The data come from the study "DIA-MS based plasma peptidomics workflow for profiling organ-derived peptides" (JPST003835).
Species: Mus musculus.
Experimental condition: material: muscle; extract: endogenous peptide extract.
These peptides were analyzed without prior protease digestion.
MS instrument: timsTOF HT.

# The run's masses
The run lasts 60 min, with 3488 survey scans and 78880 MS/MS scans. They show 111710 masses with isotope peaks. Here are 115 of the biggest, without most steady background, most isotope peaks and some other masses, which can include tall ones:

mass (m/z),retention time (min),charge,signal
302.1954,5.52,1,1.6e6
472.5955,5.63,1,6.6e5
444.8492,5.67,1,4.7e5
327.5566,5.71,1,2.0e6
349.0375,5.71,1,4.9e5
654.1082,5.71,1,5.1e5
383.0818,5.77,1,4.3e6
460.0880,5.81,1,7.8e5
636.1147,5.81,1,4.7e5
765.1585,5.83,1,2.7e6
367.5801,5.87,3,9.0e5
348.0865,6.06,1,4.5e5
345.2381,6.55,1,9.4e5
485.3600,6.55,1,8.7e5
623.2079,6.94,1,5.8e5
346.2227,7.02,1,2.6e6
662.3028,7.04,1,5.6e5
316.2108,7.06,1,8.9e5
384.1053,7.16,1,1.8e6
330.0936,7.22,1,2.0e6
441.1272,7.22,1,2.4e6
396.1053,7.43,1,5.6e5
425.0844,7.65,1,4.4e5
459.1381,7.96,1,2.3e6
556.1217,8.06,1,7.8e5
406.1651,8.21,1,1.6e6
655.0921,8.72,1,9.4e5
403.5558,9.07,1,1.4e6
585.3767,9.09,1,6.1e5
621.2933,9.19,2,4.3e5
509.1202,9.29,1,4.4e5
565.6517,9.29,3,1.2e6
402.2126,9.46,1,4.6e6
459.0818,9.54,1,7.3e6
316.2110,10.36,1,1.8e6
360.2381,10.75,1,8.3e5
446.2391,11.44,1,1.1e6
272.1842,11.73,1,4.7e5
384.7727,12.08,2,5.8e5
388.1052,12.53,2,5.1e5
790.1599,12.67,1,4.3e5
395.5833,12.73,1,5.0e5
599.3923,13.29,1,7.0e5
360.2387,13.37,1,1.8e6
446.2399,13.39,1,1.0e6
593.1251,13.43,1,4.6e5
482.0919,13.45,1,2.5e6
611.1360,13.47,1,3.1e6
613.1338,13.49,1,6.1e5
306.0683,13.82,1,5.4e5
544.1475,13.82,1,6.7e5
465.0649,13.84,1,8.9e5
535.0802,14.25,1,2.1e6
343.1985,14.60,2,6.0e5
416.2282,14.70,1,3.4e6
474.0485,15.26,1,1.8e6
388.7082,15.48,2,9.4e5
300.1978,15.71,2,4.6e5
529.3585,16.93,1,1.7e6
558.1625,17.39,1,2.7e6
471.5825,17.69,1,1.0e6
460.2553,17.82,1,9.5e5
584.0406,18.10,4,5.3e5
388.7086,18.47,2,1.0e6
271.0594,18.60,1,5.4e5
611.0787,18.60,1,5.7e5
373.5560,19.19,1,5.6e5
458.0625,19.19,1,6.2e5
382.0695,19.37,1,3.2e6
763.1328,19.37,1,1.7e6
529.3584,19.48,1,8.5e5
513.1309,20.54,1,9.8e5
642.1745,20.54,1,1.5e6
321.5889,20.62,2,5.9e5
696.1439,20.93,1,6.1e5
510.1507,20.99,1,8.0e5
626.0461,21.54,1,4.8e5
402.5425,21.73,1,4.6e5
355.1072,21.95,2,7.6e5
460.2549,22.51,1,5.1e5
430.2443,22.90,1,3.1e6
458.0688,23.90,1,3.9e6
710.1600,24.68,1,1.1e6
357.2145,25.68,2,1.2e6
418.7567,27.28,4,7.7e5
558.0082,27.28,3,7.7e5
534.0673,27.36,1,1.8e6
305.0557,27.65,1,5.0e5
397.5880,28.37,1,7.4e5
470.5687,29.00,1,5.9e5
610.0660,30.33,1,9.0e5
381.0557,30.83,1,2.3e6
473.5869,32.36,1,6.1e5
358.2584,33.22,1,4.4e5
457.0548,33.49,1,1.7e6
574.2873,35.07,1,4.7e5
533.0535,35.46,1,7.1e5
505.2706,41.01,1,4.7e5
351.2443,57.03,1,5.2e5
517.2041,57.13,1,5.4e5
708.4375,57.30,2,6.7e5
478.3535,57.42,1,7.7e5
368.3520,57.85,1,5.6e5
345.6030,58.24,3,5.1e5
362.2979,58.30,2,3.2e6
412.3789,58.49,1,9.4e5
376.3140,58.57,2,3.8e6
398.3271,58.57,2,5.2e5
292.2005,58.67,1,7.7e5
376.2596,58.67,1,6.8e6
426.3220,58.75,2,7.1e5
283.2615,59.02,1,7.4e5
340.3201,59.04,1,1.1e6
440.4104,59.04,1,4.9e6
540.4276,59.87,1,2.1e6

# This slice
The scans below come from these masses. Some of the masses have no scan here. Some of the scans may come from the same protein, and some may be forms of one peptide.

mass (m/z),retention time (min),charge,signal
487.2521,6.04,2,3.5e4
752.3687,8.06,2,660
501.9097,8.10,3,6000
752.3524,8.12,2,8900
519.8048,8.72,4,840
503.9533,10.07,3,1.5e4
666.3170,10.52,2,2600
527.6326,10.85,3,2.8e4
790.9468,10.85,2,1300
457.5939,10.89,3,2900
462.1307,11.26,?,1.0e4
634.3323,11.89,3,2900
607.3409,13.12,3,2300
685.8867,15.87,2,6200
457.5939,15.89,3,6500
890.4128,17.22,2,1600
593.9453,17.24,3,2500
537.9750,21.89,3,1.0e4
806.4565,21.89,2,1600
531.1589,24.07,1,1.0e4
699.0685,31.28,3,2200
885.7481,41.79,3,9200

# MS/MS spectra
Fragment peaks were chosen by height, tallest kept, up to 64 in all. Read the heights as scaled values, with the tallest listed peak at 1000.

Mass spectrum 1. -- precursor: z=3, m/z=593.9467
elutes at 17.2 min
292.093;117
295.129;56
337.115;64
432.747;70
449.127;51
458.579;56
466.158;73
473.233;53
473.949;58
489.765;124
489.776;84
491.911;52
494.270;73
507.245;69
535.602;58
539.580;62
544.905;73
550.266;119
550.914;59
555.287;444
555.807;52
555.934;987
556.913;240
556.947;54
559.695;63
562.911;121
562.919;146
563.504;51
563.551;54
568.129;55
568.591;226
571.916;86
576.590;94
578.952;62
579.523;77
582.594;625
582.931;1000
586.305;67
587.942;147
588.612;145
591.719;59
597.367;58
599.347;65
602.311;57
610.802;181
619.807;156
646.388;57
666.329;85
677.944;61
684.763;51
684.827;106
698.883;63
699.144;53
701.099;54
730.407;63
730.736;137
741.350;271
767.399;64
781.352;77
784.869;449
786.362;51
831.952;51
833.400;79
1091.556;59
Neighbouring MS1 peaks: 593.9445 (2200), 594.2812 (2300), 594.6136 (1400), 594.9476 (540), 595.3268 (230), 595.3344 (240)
Fragment assignments:
295.13,y2
432.75,y7(2+)
489.77,y8(2+)
555.29,y9(2+)
619.81,y10(2+)
741.35,y12(2+)
784.87,y13(2+)
833.40,y14(2+)
555.93,y14(3+)
1091.56,y9-H2O
610.80,y10-H2O(2+)
587.94,prec-H2O(3+)
Best match: NPSNEEMNAKKIEFE
Chance of being right: 0.99
Could also be: nothing close
From: Myosin light chain 1/3, skeletal muscle isoform (Myl1, P05977)

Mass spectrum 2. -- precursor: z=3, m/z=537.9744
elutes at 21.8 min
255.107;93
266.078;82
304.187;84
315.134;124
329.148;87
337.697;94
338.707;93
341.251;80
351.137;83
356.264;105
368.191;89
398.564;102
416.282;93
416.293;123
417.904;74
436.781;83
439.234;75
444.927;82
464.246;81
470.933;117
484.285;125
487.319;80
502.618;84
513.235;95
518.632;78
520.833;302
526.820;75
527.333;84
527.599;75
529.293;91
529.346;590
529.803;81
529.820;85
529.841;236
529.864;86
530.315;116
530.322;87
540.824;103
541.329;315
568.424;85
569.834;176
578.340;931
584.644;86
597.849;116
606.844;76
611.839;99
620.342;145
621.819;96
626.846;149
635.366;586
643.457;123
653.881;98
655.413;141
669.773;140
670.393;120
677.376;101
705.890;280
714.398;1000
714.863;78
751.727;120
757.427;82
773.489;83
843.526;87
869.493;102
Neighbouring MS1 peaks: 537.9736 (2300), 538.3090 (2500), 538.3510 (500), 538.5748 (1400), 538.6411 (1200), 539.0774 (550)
Fragment assignments:
416.28,y4
643.46,y6
843.53,y8
529.82,y10(2+)
578.34,y11(2+)
635.37,y12(2+)
714.40,y14(2+)
569.83,y11-NH3(2+)
626.85,y12-NH3(2+)
677.38,y13-NH3(2+)
705.89,y14-NH3(2+)
439.23,b5-H2O
356.26,int VKK
513.24,int PTNAE
Best match: ALGTNPTNAEVKKVLG
Chance of being right: 0.90
Could also be: nothing close
From: Myosin light chain 1/3, skeletal muscle isoform (Myl1, P05977)

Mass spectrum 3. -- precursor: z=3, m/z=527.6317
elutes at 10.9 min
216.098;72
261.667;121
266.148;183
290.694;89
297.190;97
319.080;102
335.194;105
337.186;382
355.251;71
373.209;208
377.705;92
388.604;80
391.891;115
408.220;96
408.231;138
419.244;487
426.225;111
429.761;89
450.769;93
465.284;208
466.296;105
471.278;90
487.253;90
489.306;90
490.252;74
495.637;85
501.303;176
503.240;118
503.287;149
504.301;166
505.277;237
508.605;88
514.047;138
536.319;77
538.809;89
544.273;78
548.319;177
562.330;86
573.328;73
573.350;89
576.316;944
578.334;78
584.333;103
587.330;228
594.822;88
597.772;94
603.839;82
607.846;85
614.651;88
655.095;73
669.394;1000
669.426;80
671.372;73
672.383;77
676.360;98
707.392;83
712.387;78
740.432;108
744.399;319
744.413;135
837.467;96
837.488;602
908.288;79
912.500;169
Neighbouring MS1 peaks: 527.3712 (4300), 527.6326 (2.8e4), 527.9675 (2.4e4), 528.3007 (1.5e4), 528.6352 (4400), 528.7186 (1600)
Fragment assignments:
373.21,y3
501.30,y4
669.39,y6
335.19,y6(2+)
740.43,y7
837.49,y8
419.24,y8(2+)
503.29,y10(2+)
538.81,y11(2+)
587.33,y12(2+)
671.37,y14(2+)
337.19,b4
408.22,b5
505.28,b6
576.32,b7
744.40,b9
912.50,b11
578.33,y12-H2O(2+)
548.32,a7
266.15,int PAP
297.19,int PAK
465.28,int PAPAK
Best match: APAPAPAPAPAPAKPKE
Chance of being right: 0.99
Could also be: nothing close
From: Myosin light chain 1/3, skeletal muscle isoform (Myl1, P05977)

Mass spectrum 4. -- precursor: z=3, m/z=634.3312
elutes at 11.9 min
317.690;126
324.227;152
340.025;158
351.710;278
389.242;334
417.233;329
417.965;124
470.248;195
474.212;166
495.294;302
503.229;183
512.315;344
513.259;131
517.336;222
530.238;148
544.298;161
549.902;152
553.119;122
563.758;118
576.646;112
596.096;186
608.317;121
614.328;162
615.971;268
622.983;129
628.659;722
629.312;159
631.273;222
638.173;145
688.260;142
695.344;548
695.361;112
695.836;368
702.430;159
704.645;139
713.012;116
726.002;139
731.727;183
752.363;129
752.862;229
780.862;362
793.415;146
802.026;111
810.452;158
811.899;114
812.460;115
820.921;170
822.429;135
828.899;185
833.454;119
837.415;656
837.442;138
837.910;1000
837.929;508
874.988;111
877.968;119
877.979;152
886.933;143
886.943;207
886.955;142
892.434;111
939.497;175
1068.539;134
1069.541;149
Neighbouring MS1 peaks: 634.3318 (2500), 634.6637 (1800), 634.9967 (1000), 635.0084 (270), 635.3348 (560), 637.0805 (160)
Fragment assignments:
389.24,y3
517.34,y4
351.71,y6(2+)
833.45,y7
417.23,y7(2+)
695.34,y12(2+)
752.36,y13(2+)
780.86,y14(2+)
837.42,y15(2+)
886.94,y16(2+)
512.32,b5
810.45,b8
939.50,b9
470.25,b9(2+)
1068.54,b10
820.92,b15(2+)
828.90,y15-NH3(2+)
324.23,b3-NH3
495.29,b5-NH3
793.42,b8-NH3
628.66,prec-NH3(3+)
688.26,int PSNEEM
752.86,y13(2+) isotope
837.91,y15(2+) isotope
1069.54,b10 isotope
Best match: KVLGNPSNEEMNAKKIE
Chance of being right: 0.99
Could also be: nothing close
From: Myosin light chain 1/3, skeletal muscle isoform (Myl1, P05977)

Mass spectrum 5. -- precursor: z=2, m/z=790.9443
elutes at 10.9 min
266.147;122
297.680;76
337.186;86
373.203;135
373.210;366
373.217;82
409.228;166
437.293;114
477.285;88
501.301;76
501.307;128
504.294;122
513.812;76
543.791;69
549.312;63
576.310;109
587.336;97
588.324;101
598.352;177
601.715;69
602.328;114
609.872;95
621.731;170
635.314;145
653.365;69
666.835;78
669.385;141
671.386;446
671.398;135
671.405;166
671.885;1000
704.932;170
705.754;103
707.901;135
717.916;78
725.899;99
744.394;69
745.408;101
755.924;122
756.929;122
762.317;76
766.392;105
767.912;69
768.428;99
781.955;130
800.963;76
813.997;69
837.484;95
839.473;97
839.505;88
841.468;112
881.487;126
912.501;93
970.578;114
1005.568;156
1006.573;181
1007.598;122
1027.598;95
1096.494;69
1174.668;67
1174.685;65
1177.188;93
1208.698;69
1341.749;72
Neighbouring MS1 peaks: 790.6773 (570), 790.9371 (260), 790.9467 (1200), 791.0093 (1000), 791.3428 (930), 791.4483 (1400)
The same neutral mass as scan 3, at another charge and at about the same time. Shared peaks include that scan's b9, b11, y3, y4, y6, y8, y12(2+) and y14(2+).
Fragment assignments:
373.21,y3
501.30,y4
669.39,y6
837.48,y8
1005.57,y10
587.34,y12(2+)
1341.75,y14
671.39,y14(2+)
337.19,b4
576.31,b7
744.39,b9
841.47,b10
912.50,b11
1208.70,b14
653.37,b15(2+)
266.15,int PAP
1006.57,y10 isotope
Best match: APAPAPAPAPAPAKPKE
Chance of being right: 0.99
Could also be: nothing close
From: Myosin light chain 1/3, skeletal muscle isoform (Myl1, P05977)

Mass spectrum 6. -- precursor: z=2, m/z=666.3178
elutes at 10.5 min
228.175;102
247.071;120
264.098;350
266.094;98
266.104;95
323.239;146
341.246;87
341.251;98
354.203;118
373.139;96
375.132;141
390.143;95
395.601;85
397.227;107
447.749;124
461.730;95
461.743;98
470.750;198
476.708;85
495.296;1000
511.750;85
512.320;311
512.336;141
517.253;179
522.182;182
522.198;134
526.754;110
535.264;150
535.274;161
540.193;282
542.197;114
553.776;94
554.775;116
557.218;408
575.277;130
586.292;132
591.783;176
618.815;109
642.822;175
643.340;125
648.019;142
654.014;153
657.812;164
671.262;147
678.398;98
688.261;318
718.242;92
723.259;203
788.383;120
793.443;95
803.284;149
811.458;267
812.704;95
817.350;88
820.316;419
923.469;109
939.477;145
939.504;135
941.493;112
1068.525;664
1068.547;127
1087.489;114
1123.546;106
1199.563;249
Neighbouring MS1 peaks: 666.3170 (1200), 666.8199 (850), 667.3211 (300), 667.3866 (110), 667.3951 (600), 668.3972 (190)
Against scan 4, the neutral mass is about 569.35 Da lighter. Shared peaks include that scan's b5, b9 and b10. Shifted by that mass: scan 4's y7 to 264.10 (y2 here).
Fragment assignments:
264.10,y2
522.18,y4
723.26,y6
820.32,y7
228.18,b2
341.25,b3
512.32,b5
939.48,b9
1068.53,b10
1199.56,b11
247.07,y2-NH3
375.13,y3-H2O
803.28,y7-NH3
323.24,b3-H2O
495.30,b5-NH3
678.40,b7-H2O
461.73,b9-NH3(2+)
591.78,b11-NH3(2+)
657.81,prec-NH3(2+)
557.22,int PSNEE
688.26,int PSNEEM
Best match: KVLGNPSNEEMN
Chance of being right: 0.99
Could also be: nothing close
From: Myosin light chain 1/3, skeletal muscle isoform (Myl1, P05977)

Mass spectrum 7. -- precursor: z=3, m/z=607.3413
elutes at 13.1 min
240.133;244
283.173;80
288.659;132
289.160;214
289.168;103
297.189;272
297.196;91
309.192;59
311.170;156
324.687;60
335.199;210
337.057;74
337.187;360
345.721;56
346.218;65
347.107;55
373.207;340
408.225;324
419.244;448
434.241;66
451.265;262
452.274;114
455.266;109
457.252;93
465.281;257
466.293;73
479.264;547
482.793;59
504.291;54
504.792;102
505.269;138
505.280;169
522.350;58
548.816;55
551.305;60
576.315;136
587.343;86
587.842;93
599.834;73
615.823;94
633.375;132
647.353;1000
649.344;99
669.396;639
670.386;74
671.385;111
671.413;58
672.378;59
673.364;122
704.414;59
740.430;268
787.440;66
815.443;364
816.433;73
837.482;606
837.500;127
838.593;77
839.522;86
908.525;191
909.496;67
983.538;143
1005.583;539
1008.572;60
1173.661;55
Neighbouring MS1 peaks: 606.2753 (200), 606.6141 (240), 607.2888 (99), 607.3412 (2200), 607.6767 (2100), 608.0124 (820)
Compared with scan 5, the neutral mass is about 239.13 Da heavier. Recurring here: that scan's y3, y6, y8, y10, y12(2+) and y14(2+). Moved by the same mass: that scan's b4 to 576.32 (b7 here), b7 to 815.44 (b10 here), b9 to 983.54 (b12 here), y4 to 740.43 (y7 here).
Fragment assignments:
373.21,y3
669.40,y6
335.20,y6(2+)
740.43,y7
837.48,y8
419.24,y8(2+)
908.53,y9
1005.58,y10
1173.66,y12
587.34,y12(2+)
671.39,y14(2+)
240.13,b3
311.17,b4
408.23,b5
479.26,b6
576.32,b7
647.35,b8
815.44,b10
983.54,b12
451.27,a6
337.19,int APAP
434.24,int PAPAP
465.28,int PAPAK
505.28,int PAPAPA
587.84,y12(2+) isotope
Best match: PAAAPAPAPAPAPAPAKPKE
Chance of being right: 0.99
Could also be: nothing close
From: Myosin light chain 1/3, skeletal muscle isoform (Myl1, P05977)

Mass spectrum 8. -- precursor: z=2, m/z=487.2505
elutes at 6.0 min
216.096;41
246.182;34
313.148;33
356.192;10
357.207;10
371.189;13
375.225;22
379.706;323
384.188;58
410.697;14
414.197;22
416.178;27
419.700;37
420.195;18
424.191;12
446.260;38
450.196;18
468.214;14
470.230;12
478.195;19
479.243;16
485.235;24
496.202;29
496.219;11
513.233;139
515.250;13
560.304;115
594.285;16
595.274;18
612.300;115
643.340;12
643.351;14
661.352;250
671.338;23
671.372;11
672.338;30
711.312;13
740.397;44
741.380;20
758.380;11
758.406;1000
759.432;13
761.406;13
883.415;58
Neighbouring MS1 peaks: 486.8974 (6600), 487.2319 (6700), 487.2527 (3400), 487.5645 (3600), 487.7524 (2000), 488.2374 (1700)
Fragment assignments:
246.18,y2
375.23,y3
446.26,y4
560.30,y5
661.35,y6
758.41,y7
379.71,y7(2+)
216.10,b2
313.15,b3
414.20,b4
357.21,y3-H2O
643.34,y6-H2O
740.40,y7-H2O
741.38,y7-NH3
371.19,y7-NH3(2+)
384.19,int PTNA
416.18,int TNAE
513.23,int PTNAE
612.30,int PTNAEV
Best match: TNPTNAEVK
Chance of being right: 0.99
Could also be: nothing close
From: Myosin light chain 1/3, skeletal muscle isoform (Myl1, P05977)

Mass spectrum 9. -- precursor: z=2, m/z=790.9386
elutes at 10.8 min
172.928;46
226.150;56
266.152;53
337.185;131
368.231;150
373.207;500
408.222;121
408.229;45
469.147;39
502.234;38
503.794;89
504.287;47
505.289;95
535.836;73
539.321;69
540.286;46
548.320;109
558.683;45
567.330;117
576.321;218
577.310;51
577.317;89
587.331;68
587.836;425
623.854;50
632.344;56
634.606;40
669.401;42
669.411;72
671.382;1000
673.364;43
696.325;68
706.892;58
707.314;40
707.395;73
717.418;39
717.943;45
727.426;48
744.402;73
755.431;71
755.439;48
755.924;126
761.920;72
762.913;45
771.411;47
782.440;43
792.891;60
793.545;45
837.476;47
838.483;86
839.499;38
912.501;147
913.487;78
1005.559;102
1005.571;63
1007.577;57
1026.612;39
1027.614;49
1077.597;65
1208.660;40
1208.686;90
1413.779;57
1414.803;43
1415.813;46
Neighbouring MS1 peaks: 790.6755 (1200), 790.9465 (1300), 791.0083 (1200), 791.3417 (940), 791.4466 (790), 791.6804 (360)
Same neutral mass as scan 3, at another charge and at about the same time. The peaks in common include that scan's b7, b9, b11, y3, y6, y8, y12(2+) and y14(2+).
Fragment assignments:
373.21,y3
669.40,y6
837.48,y8
1005.57,y10
587.33,y12(2+)
671.38,y14(2+)
706.89,y15(2+)
755.43,y16(2+)
337.19,b4
408.22,b5
576.32,b7
673.36,b8
744.40,b9
912.50,b11
1208.69,b14
717.42,b16(2+)
1415.81,b16-H2O
548.32,a7
782.44,prec-NH3(2+)
266.15,int PAP
368.23,int APAK
707.40,y15(2+) isotope
Best match: APAPAPAPAPAPAKPKE
Chance of being right: 0.90
Could also be: nothing close
From: Myosin light chain 1/3, skeletal muscle isoform (Myl1, P05977)

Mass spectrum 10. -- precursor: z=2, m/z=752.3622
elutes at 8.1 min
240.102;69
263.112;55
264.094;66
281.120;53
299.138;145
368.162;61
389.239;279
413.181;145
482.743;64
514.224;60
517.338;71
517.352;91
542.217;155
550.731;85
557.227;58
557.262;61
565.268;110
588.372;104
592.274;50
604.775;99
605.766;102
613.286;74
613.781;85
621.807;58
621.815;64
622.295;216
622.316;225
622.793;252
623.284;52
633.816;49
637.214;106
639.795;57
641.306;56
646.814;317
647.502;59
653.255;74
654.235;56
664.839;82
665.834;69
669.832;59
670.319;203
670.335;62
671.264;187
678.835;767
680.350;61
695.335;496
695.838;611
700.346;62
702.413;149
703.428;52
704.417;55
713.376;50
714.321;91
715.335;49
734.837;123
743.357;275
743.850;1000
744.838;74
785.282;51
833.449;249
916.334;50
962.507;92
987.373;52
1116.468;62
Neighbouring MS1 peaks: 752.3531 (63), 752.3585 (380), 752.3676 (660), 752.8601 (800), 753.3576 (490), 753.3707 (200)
Relative to scan 4, this peptide measures about 397.26 Da lighter. Recurring here: scan 4's y3, y4, y7 and y12(2+). Shifted by that mass, divided by the ion's charge: that scan's b8 to 413.18 (b4 here), b10 to 671.26 (b6 here), b15(2+) to 622.30 (b11(2+) here).
Fragment assignments:
389.24,y3
517.34,y4
588.37,y5
702.41,y6
833.45,y7
962.51,y8
646.81,y11(2+)
695.34,y12(2+)
299.14,b3
413.18,b4
542.22,b5
671.26,b6
916.33,b8
987.37,b9
622.30,b11(2+)
678.84,b12(2+)
281.12,b3-H2O
653.26,b6-H2O
654.24,b6-NH3
785.28,b7-NH3
613.29,b11-H2O(2+)
613.78,b11-NH3(2+)
669.83,b12-H2O(2+)
670.32,b12-NH3(2+)
514.22,a5
743.36,prec-H2O(2+)
743.85,prec-NH3(2+)
622.79,b11(2+) isotope
670.34,b12-H2O(2+) isotope
695.84,y12(2+) isotope
Best match: NPSNEEMNAKKIE
Chance of being right: 0.99
Could also be: nothing close
From: Myosin light chain 1/3, skeletal muscle isoform (Myl1, P05977)

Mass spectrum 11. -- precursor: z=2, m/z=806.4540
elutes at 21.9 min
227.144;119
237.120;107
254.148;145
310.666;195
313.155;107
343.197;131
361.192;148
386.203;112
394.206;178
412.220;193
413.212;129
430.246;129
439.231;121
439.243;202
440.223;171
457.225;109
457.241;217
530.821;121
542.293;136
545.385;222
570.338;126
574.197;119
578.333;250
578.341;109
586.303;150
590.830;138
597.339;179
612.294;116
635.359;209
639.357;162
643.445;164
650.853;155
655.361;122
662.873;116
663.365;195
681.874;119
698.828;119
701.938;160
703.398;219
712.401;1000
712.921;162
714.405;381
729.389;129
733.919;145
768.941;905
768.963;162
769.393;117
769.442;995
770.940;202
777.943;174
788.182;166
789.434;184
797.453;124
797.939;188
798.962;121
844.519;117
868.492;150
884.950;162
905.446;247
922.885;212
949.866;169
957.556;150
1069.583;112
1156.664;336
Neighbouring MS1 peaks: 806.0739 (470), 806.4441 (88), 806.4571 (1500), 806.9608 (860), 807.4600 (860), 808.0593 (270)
The same neutral mass as scan 2, at another charge and at about the same time. Recurring here: scan 2's y6, y11(2+), y12(2+) and y14(2+).
Fragment assignments:
643.45,y6
957.56,y9
578.34,y11(2+)
635.36,y12(2+)
714.41,y14(2+)
770.94,y15(2+)
343.20,b4
457.24,b5
769.39,b8
662.87,b13(2+)
712.40,b14(2+)
768.94,b15(2+)
439.23,b5-H2O
440.22,b5-NH3
703.40,b14-H2O(2+)
797.45,prec-H2O(2+)
797.94,prec-NH3(2+)
386.20,int LGTN
769.44,b15(2+) isotope
Best match: ALGTNPTNAEVKKVLG
Chance of being right: 0.99
Could also be: nothing close
From: Myosin light chain 1/3, skeletal muscle isoform (Myl1, P05977)

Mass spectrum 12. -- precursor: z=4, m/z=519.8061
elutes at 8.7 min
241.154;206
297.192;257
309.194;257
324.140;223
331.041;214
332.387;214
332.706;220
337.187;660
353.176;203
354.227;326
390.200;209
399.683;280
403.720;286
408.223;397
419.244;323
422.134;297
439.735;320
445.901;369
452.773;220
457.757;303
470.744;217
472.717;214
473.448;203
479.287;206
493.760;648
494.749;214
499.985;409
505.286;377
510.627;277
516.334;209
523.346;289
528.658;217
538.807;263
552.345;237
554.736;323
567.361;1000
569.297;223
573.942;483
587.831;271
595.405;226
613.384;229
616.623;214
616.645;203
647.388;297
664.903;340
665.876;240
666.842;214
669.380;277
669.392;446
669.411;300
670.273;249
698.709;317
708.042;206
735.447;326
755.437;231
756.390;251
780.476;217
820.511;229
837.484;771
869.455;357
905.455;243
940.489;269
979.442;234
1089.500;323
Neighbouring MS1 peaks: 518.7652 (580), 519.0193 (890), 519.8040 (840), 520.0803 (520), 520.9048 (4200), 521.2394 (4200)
Against scan 7, this peptide measures about 256.19 Da heavier. The peaks in common include scan 7's y6, y8 and y8(2+). Moved by the same mass: that scan's b4 to 567.36 (b6 here), b6 to 735.45 (b8 here).
Fragment assignments:
669.39,y6
837.48,y8
419.24,y8(2+)
538.81,y11(2+)
755.44,y16(2+)
567.36,b6
332.71,b7(2+)
735.45,b8
647.39,b7-NH3
297.19,int KPA
337.19,int APAP
408.22,int PAAAP
Best match: KKPAAAPAPAPAPAPAPAKPKE
Chance of being right: 0.90
Could also be: nothing close
From: Myosin light chain 1/3, skeletal muscle isoform (Myl1, P05977)

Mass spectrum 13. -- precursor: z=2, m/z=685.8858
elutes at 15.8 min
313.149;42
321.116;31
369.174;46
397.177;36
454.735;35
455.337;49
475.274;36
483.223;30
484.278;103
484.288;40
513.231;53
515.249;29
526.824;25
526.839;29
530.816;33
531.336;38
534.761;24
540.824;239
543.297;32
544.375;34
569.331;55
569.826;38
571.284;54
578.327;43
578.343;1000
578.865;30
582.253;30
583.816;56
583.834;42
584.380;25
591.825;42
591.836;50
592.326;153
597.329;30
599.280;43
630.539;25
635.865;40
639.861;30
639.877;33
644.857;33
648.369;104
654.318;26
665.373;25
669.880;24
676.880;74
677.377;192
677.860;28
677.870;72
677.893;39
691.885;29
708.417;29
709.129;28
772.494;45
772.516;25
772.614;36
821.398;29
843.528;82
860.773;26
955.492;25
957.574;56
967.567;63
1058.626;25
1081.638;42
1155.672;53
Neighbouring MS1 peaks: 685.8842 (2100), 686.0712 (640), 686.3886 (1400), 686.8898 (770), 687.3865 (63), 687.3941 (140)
Compared with scan 11, the neutral mass is about 241.14 Da lighter. Shared peaks include scan 11's y9 and y11(2+). Moved by the same mass, divided by the ion's charge: that scan's b14(2+) to 591.83 (b11(2+) here), b15(2+) to 648.37 (b12(2+) here).
Fragment assignments:
544.38,y5
772.49,y7
843.53,y8
957.57,y9
1058.63,y10
1155.67,y11
578.34,y11(2+)
313.15,b3
599.28,b6
955.49,b9
591.83,b11(2+)
648.37,b12(2+)
569.33,y11-H2O(2+)
569.83,y11-NH3(2+)
397.18,b4-NH3
582.25,b6-NH3
639.86,b12-NH3(2+)
571.28,a6
676.88,prec-H2O(2+)
677.38,prec-NH3(2+)
455.34,int VKKV
513.23,int PTNAE
Best match: TNPTNAEVKKVLG
Chance of being right: 0.99
Could also be: nothing close
From: Myosin light chain 1/3, skeletal muscle isoform (Myl1, P05977)

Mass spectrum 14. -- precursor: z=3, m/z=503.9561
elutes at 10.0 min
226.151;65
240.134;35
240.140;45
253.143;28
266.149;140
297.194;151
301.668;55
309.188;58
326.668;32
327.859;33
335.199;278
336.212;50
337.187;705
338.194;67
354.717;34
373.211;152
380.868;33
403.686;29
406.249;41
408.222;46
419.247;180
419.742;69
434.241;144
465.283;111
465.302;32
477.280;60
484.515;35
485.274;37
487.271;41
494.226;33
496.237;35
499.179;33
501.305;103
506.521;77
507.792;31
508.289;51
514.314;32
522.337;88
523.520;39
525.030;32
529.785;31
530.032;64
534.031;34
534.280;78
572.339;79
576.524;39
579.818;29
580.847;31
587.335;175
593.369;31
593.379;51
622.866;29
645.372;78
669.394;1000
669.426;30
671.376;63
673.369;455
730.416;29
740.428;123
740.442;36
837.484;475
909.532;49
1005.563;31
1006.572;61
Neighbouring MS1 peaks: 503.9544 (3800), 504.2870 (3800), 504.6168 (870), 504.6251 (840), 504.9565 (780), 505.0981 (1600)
Compared with scan 9, this peptide measures about 71.02 Da lighter. Recurring here: scan 9's y3, y6, y8, y10, y12(2+) and y14(2+).
Fragment assignments:
373.21,y3
501.31,y4
572.34,y5
669.39,y6
335.20,y6(2+)
740.43,y7
837.48,y8
419.25,y8(2+)
1005.56,y10
587.34,y12(2+)
622.87,y13(2+)
671.38,y14(2+)
266.15,b3
337.19,b4
434.24,b5
673.37,b8
487.27,b6-H2O
645.37,a8
240.13,int APA
297.19,int PAK
465.28,int PAPAK
522.34,int PAKPK
Best match: PAPAPAPAPAPAKPKE
Chance of being right: 0.99
Could also be: nothing close
From: Myosin light chain 1/3, skeletal muscle isoform (Myl1, P05977)

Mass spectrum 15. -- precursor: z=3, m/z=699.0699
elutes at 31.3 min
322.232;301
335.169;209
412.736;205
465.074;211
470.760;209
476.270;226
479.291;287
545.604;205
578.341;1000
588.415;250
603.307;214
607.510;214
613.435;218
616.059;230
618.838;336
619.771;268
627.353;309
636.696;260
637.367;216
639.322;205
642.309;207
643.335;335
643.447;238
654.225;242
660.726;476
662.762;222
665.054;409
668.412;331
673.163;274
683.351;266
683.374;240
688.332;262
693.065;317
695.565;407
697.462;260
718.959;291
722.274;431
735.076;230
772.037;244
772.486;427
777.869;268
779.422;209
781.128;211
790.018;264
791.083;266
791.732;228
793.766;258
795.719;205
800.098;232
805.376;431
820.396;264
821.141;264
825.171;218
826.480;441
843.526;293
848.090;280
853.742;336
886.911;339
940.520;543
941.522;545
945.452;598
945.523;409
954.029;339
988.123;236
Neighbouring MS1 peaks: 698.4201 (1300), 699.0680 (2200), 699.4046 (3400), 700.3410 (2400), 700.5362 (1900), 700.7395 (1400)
Against scan 2, the neutral mass is about 483.29 Da heavier. Recurring here: that scan's y6, y8 and y11(2+).
Fragment assignments:
643.45,y6
322.23,y6(2+)
772.49,y7
843.53,y8
479.29,y9(2+)
578.34,y11(2+)
660.73,y19(3+)
668.41,b6
826.48,b8
940.52,b9
470.76,b9(2+)
954.03,b18(2+)
945.52,b18-NH3(2+)
693.07,prec-H2O(3+)
941.52,b9 isotope
Best match: DVLRALGTNPTNAEVKKVLG
Chance of being right: 0.90
Could also be: nothing close
From: Myosin light chain 1/3, skeletal muscle isoform (Myl1, P05977)

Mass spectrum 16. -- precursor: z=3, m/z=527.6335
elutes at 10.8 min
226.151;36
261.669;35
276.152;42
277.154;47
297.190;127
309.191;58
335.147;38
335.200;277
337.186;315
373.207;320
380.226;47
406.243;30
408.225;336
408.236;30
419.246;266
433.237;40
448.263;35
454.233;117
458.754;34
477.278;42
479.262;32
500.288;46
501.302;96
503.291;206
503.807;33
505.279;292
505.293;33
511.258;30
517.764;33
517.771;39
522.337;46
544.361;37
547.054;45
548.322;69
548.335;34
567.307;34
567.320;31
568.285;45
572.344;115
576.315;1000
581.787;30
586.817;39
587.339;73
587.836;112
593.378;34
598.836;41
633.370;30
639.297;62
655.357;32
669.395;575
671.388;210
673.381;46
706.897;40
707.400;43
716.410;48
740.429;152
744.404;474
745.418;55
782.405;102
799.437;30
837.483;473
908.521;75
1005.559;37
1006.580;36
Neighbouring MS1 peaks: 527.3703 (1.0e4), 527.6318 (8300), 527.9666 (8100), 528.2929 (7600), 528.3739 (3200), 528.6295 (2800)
The same neutral mass as scan 5, at another charge and at about the same time. Shared peaks include that scan's b9, y3, y4, y6, y8, y10, y12(2+) and y14(2+).
Fragment assignments:
276.15,y2
373.21,y3
501.30,y4
572.34,y5
669.40,y6
335.20,y6(2+)
740.43,y7
837.48,y8
419.25,y8(2+)
908.52,y9
1005.56,y10
503.29,y10(2+)
587.34,y12(2+)
671.39,y14(2+)
706.90,y15(2+)
337.19,b4
408.23,b5
505.28,b6
576.32,b7
744.40,b9
655.36,b8-H2O
309.19,a4
380.23,a5
477.28,a6
548.32,a7
716.41,a9
297.19,int PAK
522.34,int PAKPK
707.40,y15(2+) isotope
Best match: APAPAPAPAPAPAKPKE
Chance of being right: 0.98
Could also be: nothing close
From: Myosin light chain 1/3, skeletal muscle isoform (Myl1, P05977)

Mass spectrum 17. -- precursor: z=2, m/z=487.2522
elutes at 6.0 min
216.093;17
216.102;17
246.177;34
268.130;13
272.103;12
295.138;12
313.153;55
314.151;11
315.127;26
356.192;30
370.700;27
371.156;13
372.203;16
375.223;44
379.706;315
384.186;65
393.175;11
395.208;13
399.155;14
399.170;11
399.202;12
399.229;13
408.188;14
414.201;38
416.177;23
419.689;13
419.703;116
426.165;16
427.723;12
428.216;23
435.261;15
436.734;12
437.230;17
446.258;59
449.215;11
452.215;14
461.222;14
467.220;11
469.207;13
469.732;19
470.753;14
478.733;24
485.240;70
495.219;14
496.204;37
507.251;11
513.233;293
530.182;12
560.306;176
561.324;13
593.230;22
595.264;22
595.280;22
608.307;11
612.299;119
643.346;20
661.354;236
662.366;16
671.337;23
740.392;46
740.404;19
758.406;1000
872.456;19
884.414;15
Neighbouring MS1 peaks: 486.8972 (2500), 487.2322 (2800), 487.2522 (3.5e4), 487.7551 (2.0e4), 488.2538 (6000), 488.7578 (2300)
The same precursor as scan 8 and at about the same time. The peaks in common include scan 8's b4, y2, y3, y4, y5, y6, y7 and y7(2+).
Fragment assignments:
246.18,y2
375.22,y3
446.26,y4
560.31,y5
661.35,y6
758.41,y7
379.71,y7(2+)
872.46,y8
436.73,y8(2+)
313.15,b3
414.20,b4
643.35,y6-H2O
740.39,y7-H2O
370.70,y7-H2O(2+)
427.72,y8-H2O(2+)
428.22,y8-NH3(2+)
295.14,b3-H2O
478.73,prec-NH3(2+)
384.19,int PTNA
416.18,int TNAE
513.23,int PTNAE
612.30,int PTNAEV
Best match: TNPTNAEVK
Chance of being right: 0.99
Could also be: nothing close
From: Myosin light chain 1/3, skeletal muscle isoform (Myl1, P05977)

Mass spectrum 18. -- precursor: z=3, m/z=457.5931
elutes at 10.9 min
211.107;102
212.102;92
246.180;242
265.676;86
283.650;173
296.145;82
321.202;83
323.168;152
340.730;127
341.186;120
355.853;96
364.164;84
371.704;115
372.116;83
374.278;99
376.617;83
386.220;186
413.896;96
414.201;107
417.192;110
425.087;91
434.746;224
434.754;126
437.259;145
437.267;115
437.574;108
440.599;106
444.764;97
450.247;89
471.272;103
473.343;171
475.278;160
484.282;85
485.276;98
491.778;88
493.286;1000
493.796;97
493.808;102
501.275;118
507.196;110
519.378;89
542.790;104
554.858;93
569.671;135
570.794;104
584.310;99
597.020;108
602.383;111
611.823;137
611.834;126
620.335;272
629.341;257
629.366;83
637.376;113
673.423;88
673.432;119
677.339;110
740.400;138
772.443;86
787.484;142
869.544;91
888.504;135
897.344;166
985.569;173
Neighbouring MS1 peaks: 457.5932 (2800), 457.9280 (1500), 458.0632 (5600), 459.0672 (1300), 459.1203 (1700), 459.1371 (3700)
Fragment assignments:
246.18,y2
374.28,y3
473.34,y4
602.38,y5
673.42,y6
888.50,y8
444.76,y8(2+)
985.57,y9
493.29,y9(2+)
629.34,y12(2+)
584.31,b6
484.28,y9-H2O(2+)
620.34,y12-H2O(2+)
414.20,int TNPT
Best match: LGTNPTNAEVKKV
Chance of being right: 0.99
Could also be: nothing close
From: Myosin light chain 1/3, skeletal muscle isoform (Myl1, P05977)

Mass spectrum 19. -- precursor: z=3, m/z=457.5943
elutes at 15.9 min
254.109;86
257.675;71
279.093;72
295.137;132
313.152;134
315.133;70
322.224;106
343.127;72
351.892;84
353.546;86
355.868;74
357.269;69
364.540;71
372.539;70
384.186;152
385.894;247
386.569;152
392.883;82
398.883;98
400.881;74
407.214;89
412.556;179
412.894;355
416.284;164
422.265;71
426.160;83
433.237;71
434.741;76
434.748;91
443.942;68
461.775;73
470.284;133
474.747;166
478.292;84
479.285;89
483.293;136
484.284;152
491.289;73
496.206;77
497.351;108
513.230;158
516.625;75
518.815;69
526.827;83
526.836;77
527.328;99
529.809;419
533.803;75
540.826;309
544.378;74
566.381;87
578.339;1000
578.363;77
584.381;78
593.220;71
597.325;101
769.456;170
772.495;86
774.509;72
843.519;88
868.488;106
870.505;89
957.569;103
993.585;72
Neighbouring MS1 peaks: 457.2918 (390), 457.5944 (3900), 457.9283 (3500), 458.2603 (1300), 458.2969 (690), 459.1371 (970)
Same neutral mass as scan 13, in a different charge state and at about the same time. The peaks in common include scan 13's b3, y5, y7, y8, y9 and y11(2+).
Fragment assignments:
416.28,y4
544.38,y5
322.22,y6(2+)
772.50,y7
843.52,y8
422.27,y8(2+)
957.57,y9
479.29,y9(2+)
529.81,y10(2+)
578.34,y11(2+)
385.89,y11(3+)
313.15,b3
470.28,y9-H2O(2+)
295.14,b3-H2O
384.19,int PTNA
513.23,int PTNAE
Best match: TNPTNAEVKKVLG
Chance of being right: 0.99
Could also be: nothing close
From: Myosin light chain 1/3, skeletal muscle isoform (Myl1, P05977)

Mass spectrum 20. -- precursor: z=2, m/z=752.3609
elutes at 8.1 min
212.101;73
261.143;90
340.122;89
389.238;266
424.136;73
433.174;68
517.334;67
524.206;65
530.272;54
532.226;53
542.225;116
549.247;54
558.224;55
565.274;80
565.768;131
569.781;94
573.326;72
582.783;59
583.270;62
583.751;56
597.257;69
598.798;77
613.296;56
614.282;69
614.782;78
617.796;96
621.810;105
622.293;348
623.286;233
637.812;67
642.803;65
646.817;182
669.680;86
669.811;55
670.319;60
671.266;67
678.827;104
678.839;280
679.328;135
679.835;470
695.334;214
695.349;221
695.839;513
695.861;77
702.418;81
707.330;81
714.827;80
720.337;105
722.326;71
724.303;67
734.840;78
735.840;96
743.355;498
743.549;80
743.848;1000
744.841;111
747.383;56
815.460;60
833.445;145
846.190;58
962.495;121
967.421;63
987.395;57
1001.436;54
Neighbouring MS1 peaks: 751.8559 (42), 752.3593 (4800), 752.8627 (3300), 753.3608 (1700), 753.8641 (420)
The same precursor as scan 10 and at about the same time. Shared peaks include scan 10's b12(2+), y3, y4, y6, y7, y8, y11(2+) and y12(2+).
Fragment assignments:
261.14,y2
389.24,y3
517.33,y4
702.42,y6
833.45,y7
962.50,y8
646.82,y11(2+)
695.33,y12(2+)
212.10,b2
542.23,b5
671.27,b6
987.40,b9
622.29,b11(2+)
678.83,b12(2+)
815.46,y7-H2O
637.81,y11-H2O(2+)
524.21,b5-H2O
549.25,b10-H2O(2+)
613.30,b11-H2O(2+)
670.32,b12-NH3(2+)
743.36,prec-H2O(2+)
743.85,prec-NH3(2+)
679.33,b12(2+) isotope
Best match: NPSNEEMNAKKIE
Chance of being right: 0.99
Could also be: nothing close
From: Myosin light chain 1/3, skeletal muscle isoform (Myl1, P05977)

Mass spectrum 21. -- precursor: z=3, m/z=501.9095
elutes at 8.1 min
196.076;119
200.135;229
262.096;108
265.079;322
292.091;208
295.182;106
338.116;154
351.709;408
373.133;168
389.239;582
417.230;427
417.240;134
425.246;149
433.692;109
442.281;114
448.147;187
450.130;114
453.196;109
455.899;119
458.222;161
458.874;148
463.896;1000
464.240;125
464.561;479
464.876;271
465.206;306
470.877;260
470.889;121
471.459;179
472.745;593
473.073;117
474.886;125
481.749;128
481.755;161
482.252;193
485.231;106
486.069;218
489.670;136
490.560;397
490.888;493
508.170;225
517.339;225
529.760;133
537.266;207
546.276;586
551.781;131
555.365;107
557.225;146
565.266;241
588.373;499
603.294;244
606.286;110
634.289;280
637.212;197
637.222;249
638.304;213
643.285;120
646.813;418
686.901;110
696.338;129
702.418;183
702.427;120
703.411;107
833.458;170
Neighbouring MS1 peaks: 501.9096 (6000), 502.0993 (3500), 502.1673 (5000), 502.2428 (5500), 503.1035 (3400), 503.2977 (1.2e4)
Same neutral mass as scan 20, at another charge and at about the same time. The peaks in common include that scan's y3, y4, y6, y7 and y11(2+).
Fragment assignments:
389.24,y3
517.34,y4
588.37,y5
702.42,y6
351.71,y6(2+)
833.46,y7
417.23,y7(2+)
481.76,y8(2+)
546.28,y9(2+)
603.29,y10(2+)
646.81,y11(2+)
463.90,y12(3+)
472.75,y8-H2O(2+)
537.27,y9-H2O(2+)
638.30,y11-NH3(2+)
442.28,int NAKK
557.23,int PSNEE
482.25,y8(2+) isotope
Best match: NPSNEEMNAKKIE
Chance of being right: 0.99
Could also be: nothing close
From: Myosin light chain 1/3, skeletal muscle isoform (Myl1, P05977)

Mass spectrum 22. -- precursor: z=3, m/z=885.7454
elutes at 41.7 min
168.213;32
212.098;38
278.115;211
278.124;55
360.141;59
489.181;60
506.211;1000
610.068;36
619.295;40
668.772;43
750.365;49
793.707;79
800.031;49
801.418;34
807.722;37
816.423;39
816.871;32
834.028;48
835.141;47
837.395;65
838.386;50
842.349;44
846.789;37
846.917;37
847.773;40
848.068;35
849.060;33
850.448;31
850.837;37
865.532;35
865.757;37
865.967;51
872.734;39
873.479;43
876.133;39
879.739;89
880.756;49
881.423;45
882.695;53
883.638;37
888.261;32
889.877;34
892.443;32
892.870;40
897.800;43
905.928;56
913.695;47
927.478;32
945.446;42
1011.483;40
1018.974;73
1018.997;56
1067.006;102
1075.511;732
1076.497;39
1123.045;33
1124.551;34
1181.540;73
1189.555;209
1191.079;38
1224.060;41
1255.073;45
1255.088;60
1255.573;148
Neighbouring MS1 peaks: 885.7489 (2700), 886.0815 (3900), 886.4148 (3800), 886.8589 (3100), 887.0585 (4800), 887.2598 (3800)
Fragment assignments:
278.12,y2
506.21,y4
619.30,y5
927.48,y15(2+)
881.42,b15(2+)
945.45,b16(2+)
1018.97,b17(2+)
1075.51,b18(2+)
1189.56,b20(2+)
1255.09,b21(2+)
489.18,y4-NH3
1067.01,b18-NH3(2+)
879.74,prec-H2O(3+)
360.14,int PMM
Best match: NPSNEEMNAKKIEFEQFLPMMQ
Chance of being right: 0.90
Could also be: nothing close
From: Myosin light chain 1/3, skeletal muscle isoform (Myl1, P05977)

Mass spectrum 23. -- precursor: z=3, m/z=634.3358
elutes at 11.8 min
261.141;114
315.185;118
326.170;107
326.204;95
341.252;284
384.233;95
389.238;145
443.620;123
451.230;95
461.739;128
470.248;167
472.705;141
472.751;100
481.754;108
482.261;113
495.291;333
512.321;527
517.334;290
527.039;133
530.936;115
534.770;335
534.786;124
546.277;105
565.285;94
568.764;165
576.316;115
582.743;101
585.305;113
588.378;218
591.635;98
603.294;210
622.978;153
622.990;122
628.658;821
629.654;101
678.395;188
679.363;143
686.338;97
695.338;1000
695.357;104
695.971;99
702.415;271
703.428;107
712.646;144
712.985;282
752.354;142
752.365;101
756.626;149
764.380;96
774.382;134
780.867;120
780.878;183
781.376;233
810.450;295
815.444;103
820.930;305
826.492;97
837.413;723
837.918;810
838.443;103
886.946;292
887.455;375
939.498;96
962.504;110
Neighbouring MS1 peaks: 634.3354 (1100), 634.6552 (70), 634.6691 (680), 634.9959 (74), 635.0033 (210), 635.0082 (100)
Same precursor as scan 4 and at about the same time. Recurring here: scan 4's b15(2+), y3, y4, y12(2+), y13(2+), y14(2+), y15(2+) and y16(2+).
Fragment assignments:
261.14,y2
389.24,y3
517.33,y4
588.38,y5
702.42,y6
962.50,y8
481.75,y8(2+)
546.28,y9(2+)
603.29,y10(2+)
695.34,y12(2+)
752.35,y13(2+)
780.87,y14(2+)
837.41,y15(2+)
886.95,y16(2+)
591.64,y16(3+)
341.25,b3
512.32,b5
810.45,b8
939.50,b9
470.25,b9(2+)
534.77,b10(2+)
820.93,b15(2+)
815.44,y7-H2O
472.75,y8-H2O(2+)
686.34,y12-H2O(2+)
495.29,b5-NH3
678.40,b7-H2O
461.74,b9-NH3(2+)
628.66,prec-NH3(3+)
837.92,y15(2+) isotope
887.46,y16(2+) isotope
Best match: KVLGNPSNEEMNAKKIE
Chance of being right: 0.99
Could also be: nothing close
From: Myosin light chain 1/3, skeletal muscle isoform (Myl1, P05977)

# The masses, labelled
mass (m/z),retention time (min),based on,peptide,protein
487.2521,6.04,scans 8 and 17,TNPTNAEVK,Myl1
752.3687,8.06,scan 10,NPSNEEMNAKKIE,Myl1
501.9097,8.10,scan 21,NPSNEEMNAKKIE,Myl1
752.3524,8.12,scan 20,NPSNEEMNAKKIE,Myl1
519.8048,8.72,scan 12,KKPAAAPAPAPAPAPAPAKPKE,Myl1
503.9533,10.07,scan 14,PAPAPAPAPAPAKPKE,Myl1
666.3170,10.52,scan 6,KVLGNPSNEEMN,Myl1
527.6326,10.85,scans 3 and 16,APAPAPAPAPAPAKPKE,Myl1
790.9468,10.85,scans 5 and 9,APAPAPAPAPAPAKPKE,Myl1
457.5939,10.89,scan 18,LGTNPTNAEVKKV,Myl1
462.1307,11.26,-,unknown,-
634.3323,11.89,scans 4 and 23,KVLGNPSNEEMNAKKIE,Myl1
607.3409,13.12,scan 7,PAAAPAPAPAPAPAPAKPKE,Myl1
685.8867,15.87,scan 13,TNPTNAEVKKVLG,Myl1
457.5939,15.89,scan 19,TNPTNAEVKKVLG,Myl1
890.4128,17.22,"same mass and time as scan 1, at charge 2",NPSNEEMNAKKIEFE,Myl1
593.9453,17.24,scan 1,NPSNEEMNAKKIEFE,Myl1
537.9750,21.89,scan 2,ALGTNPTNAEVKKVLG,Myl1
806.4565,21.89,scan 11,ALGTNPTNAEVKKVLG,Myl1
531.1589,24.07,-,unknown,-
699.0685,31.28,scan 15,DVLRALGTNPTNAEVKKVLG,Myl1
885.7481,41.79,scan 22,NPSNEEMNAKKIEFEQFLPMMQ,Myl1

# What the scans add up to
- Scans 1, 2, 3, 4, 5, 6, 7, 8, 9, 10, 11, 12, 13, 14, 15, 16, 17, 18, 19, 20, 21, 22 and 23: 14 peptides of Myosin light chain 1/3, skeletal muscle isoform (Myl1, P05977). These scans cover residues 8-29 and 71-112 of its 188 residues.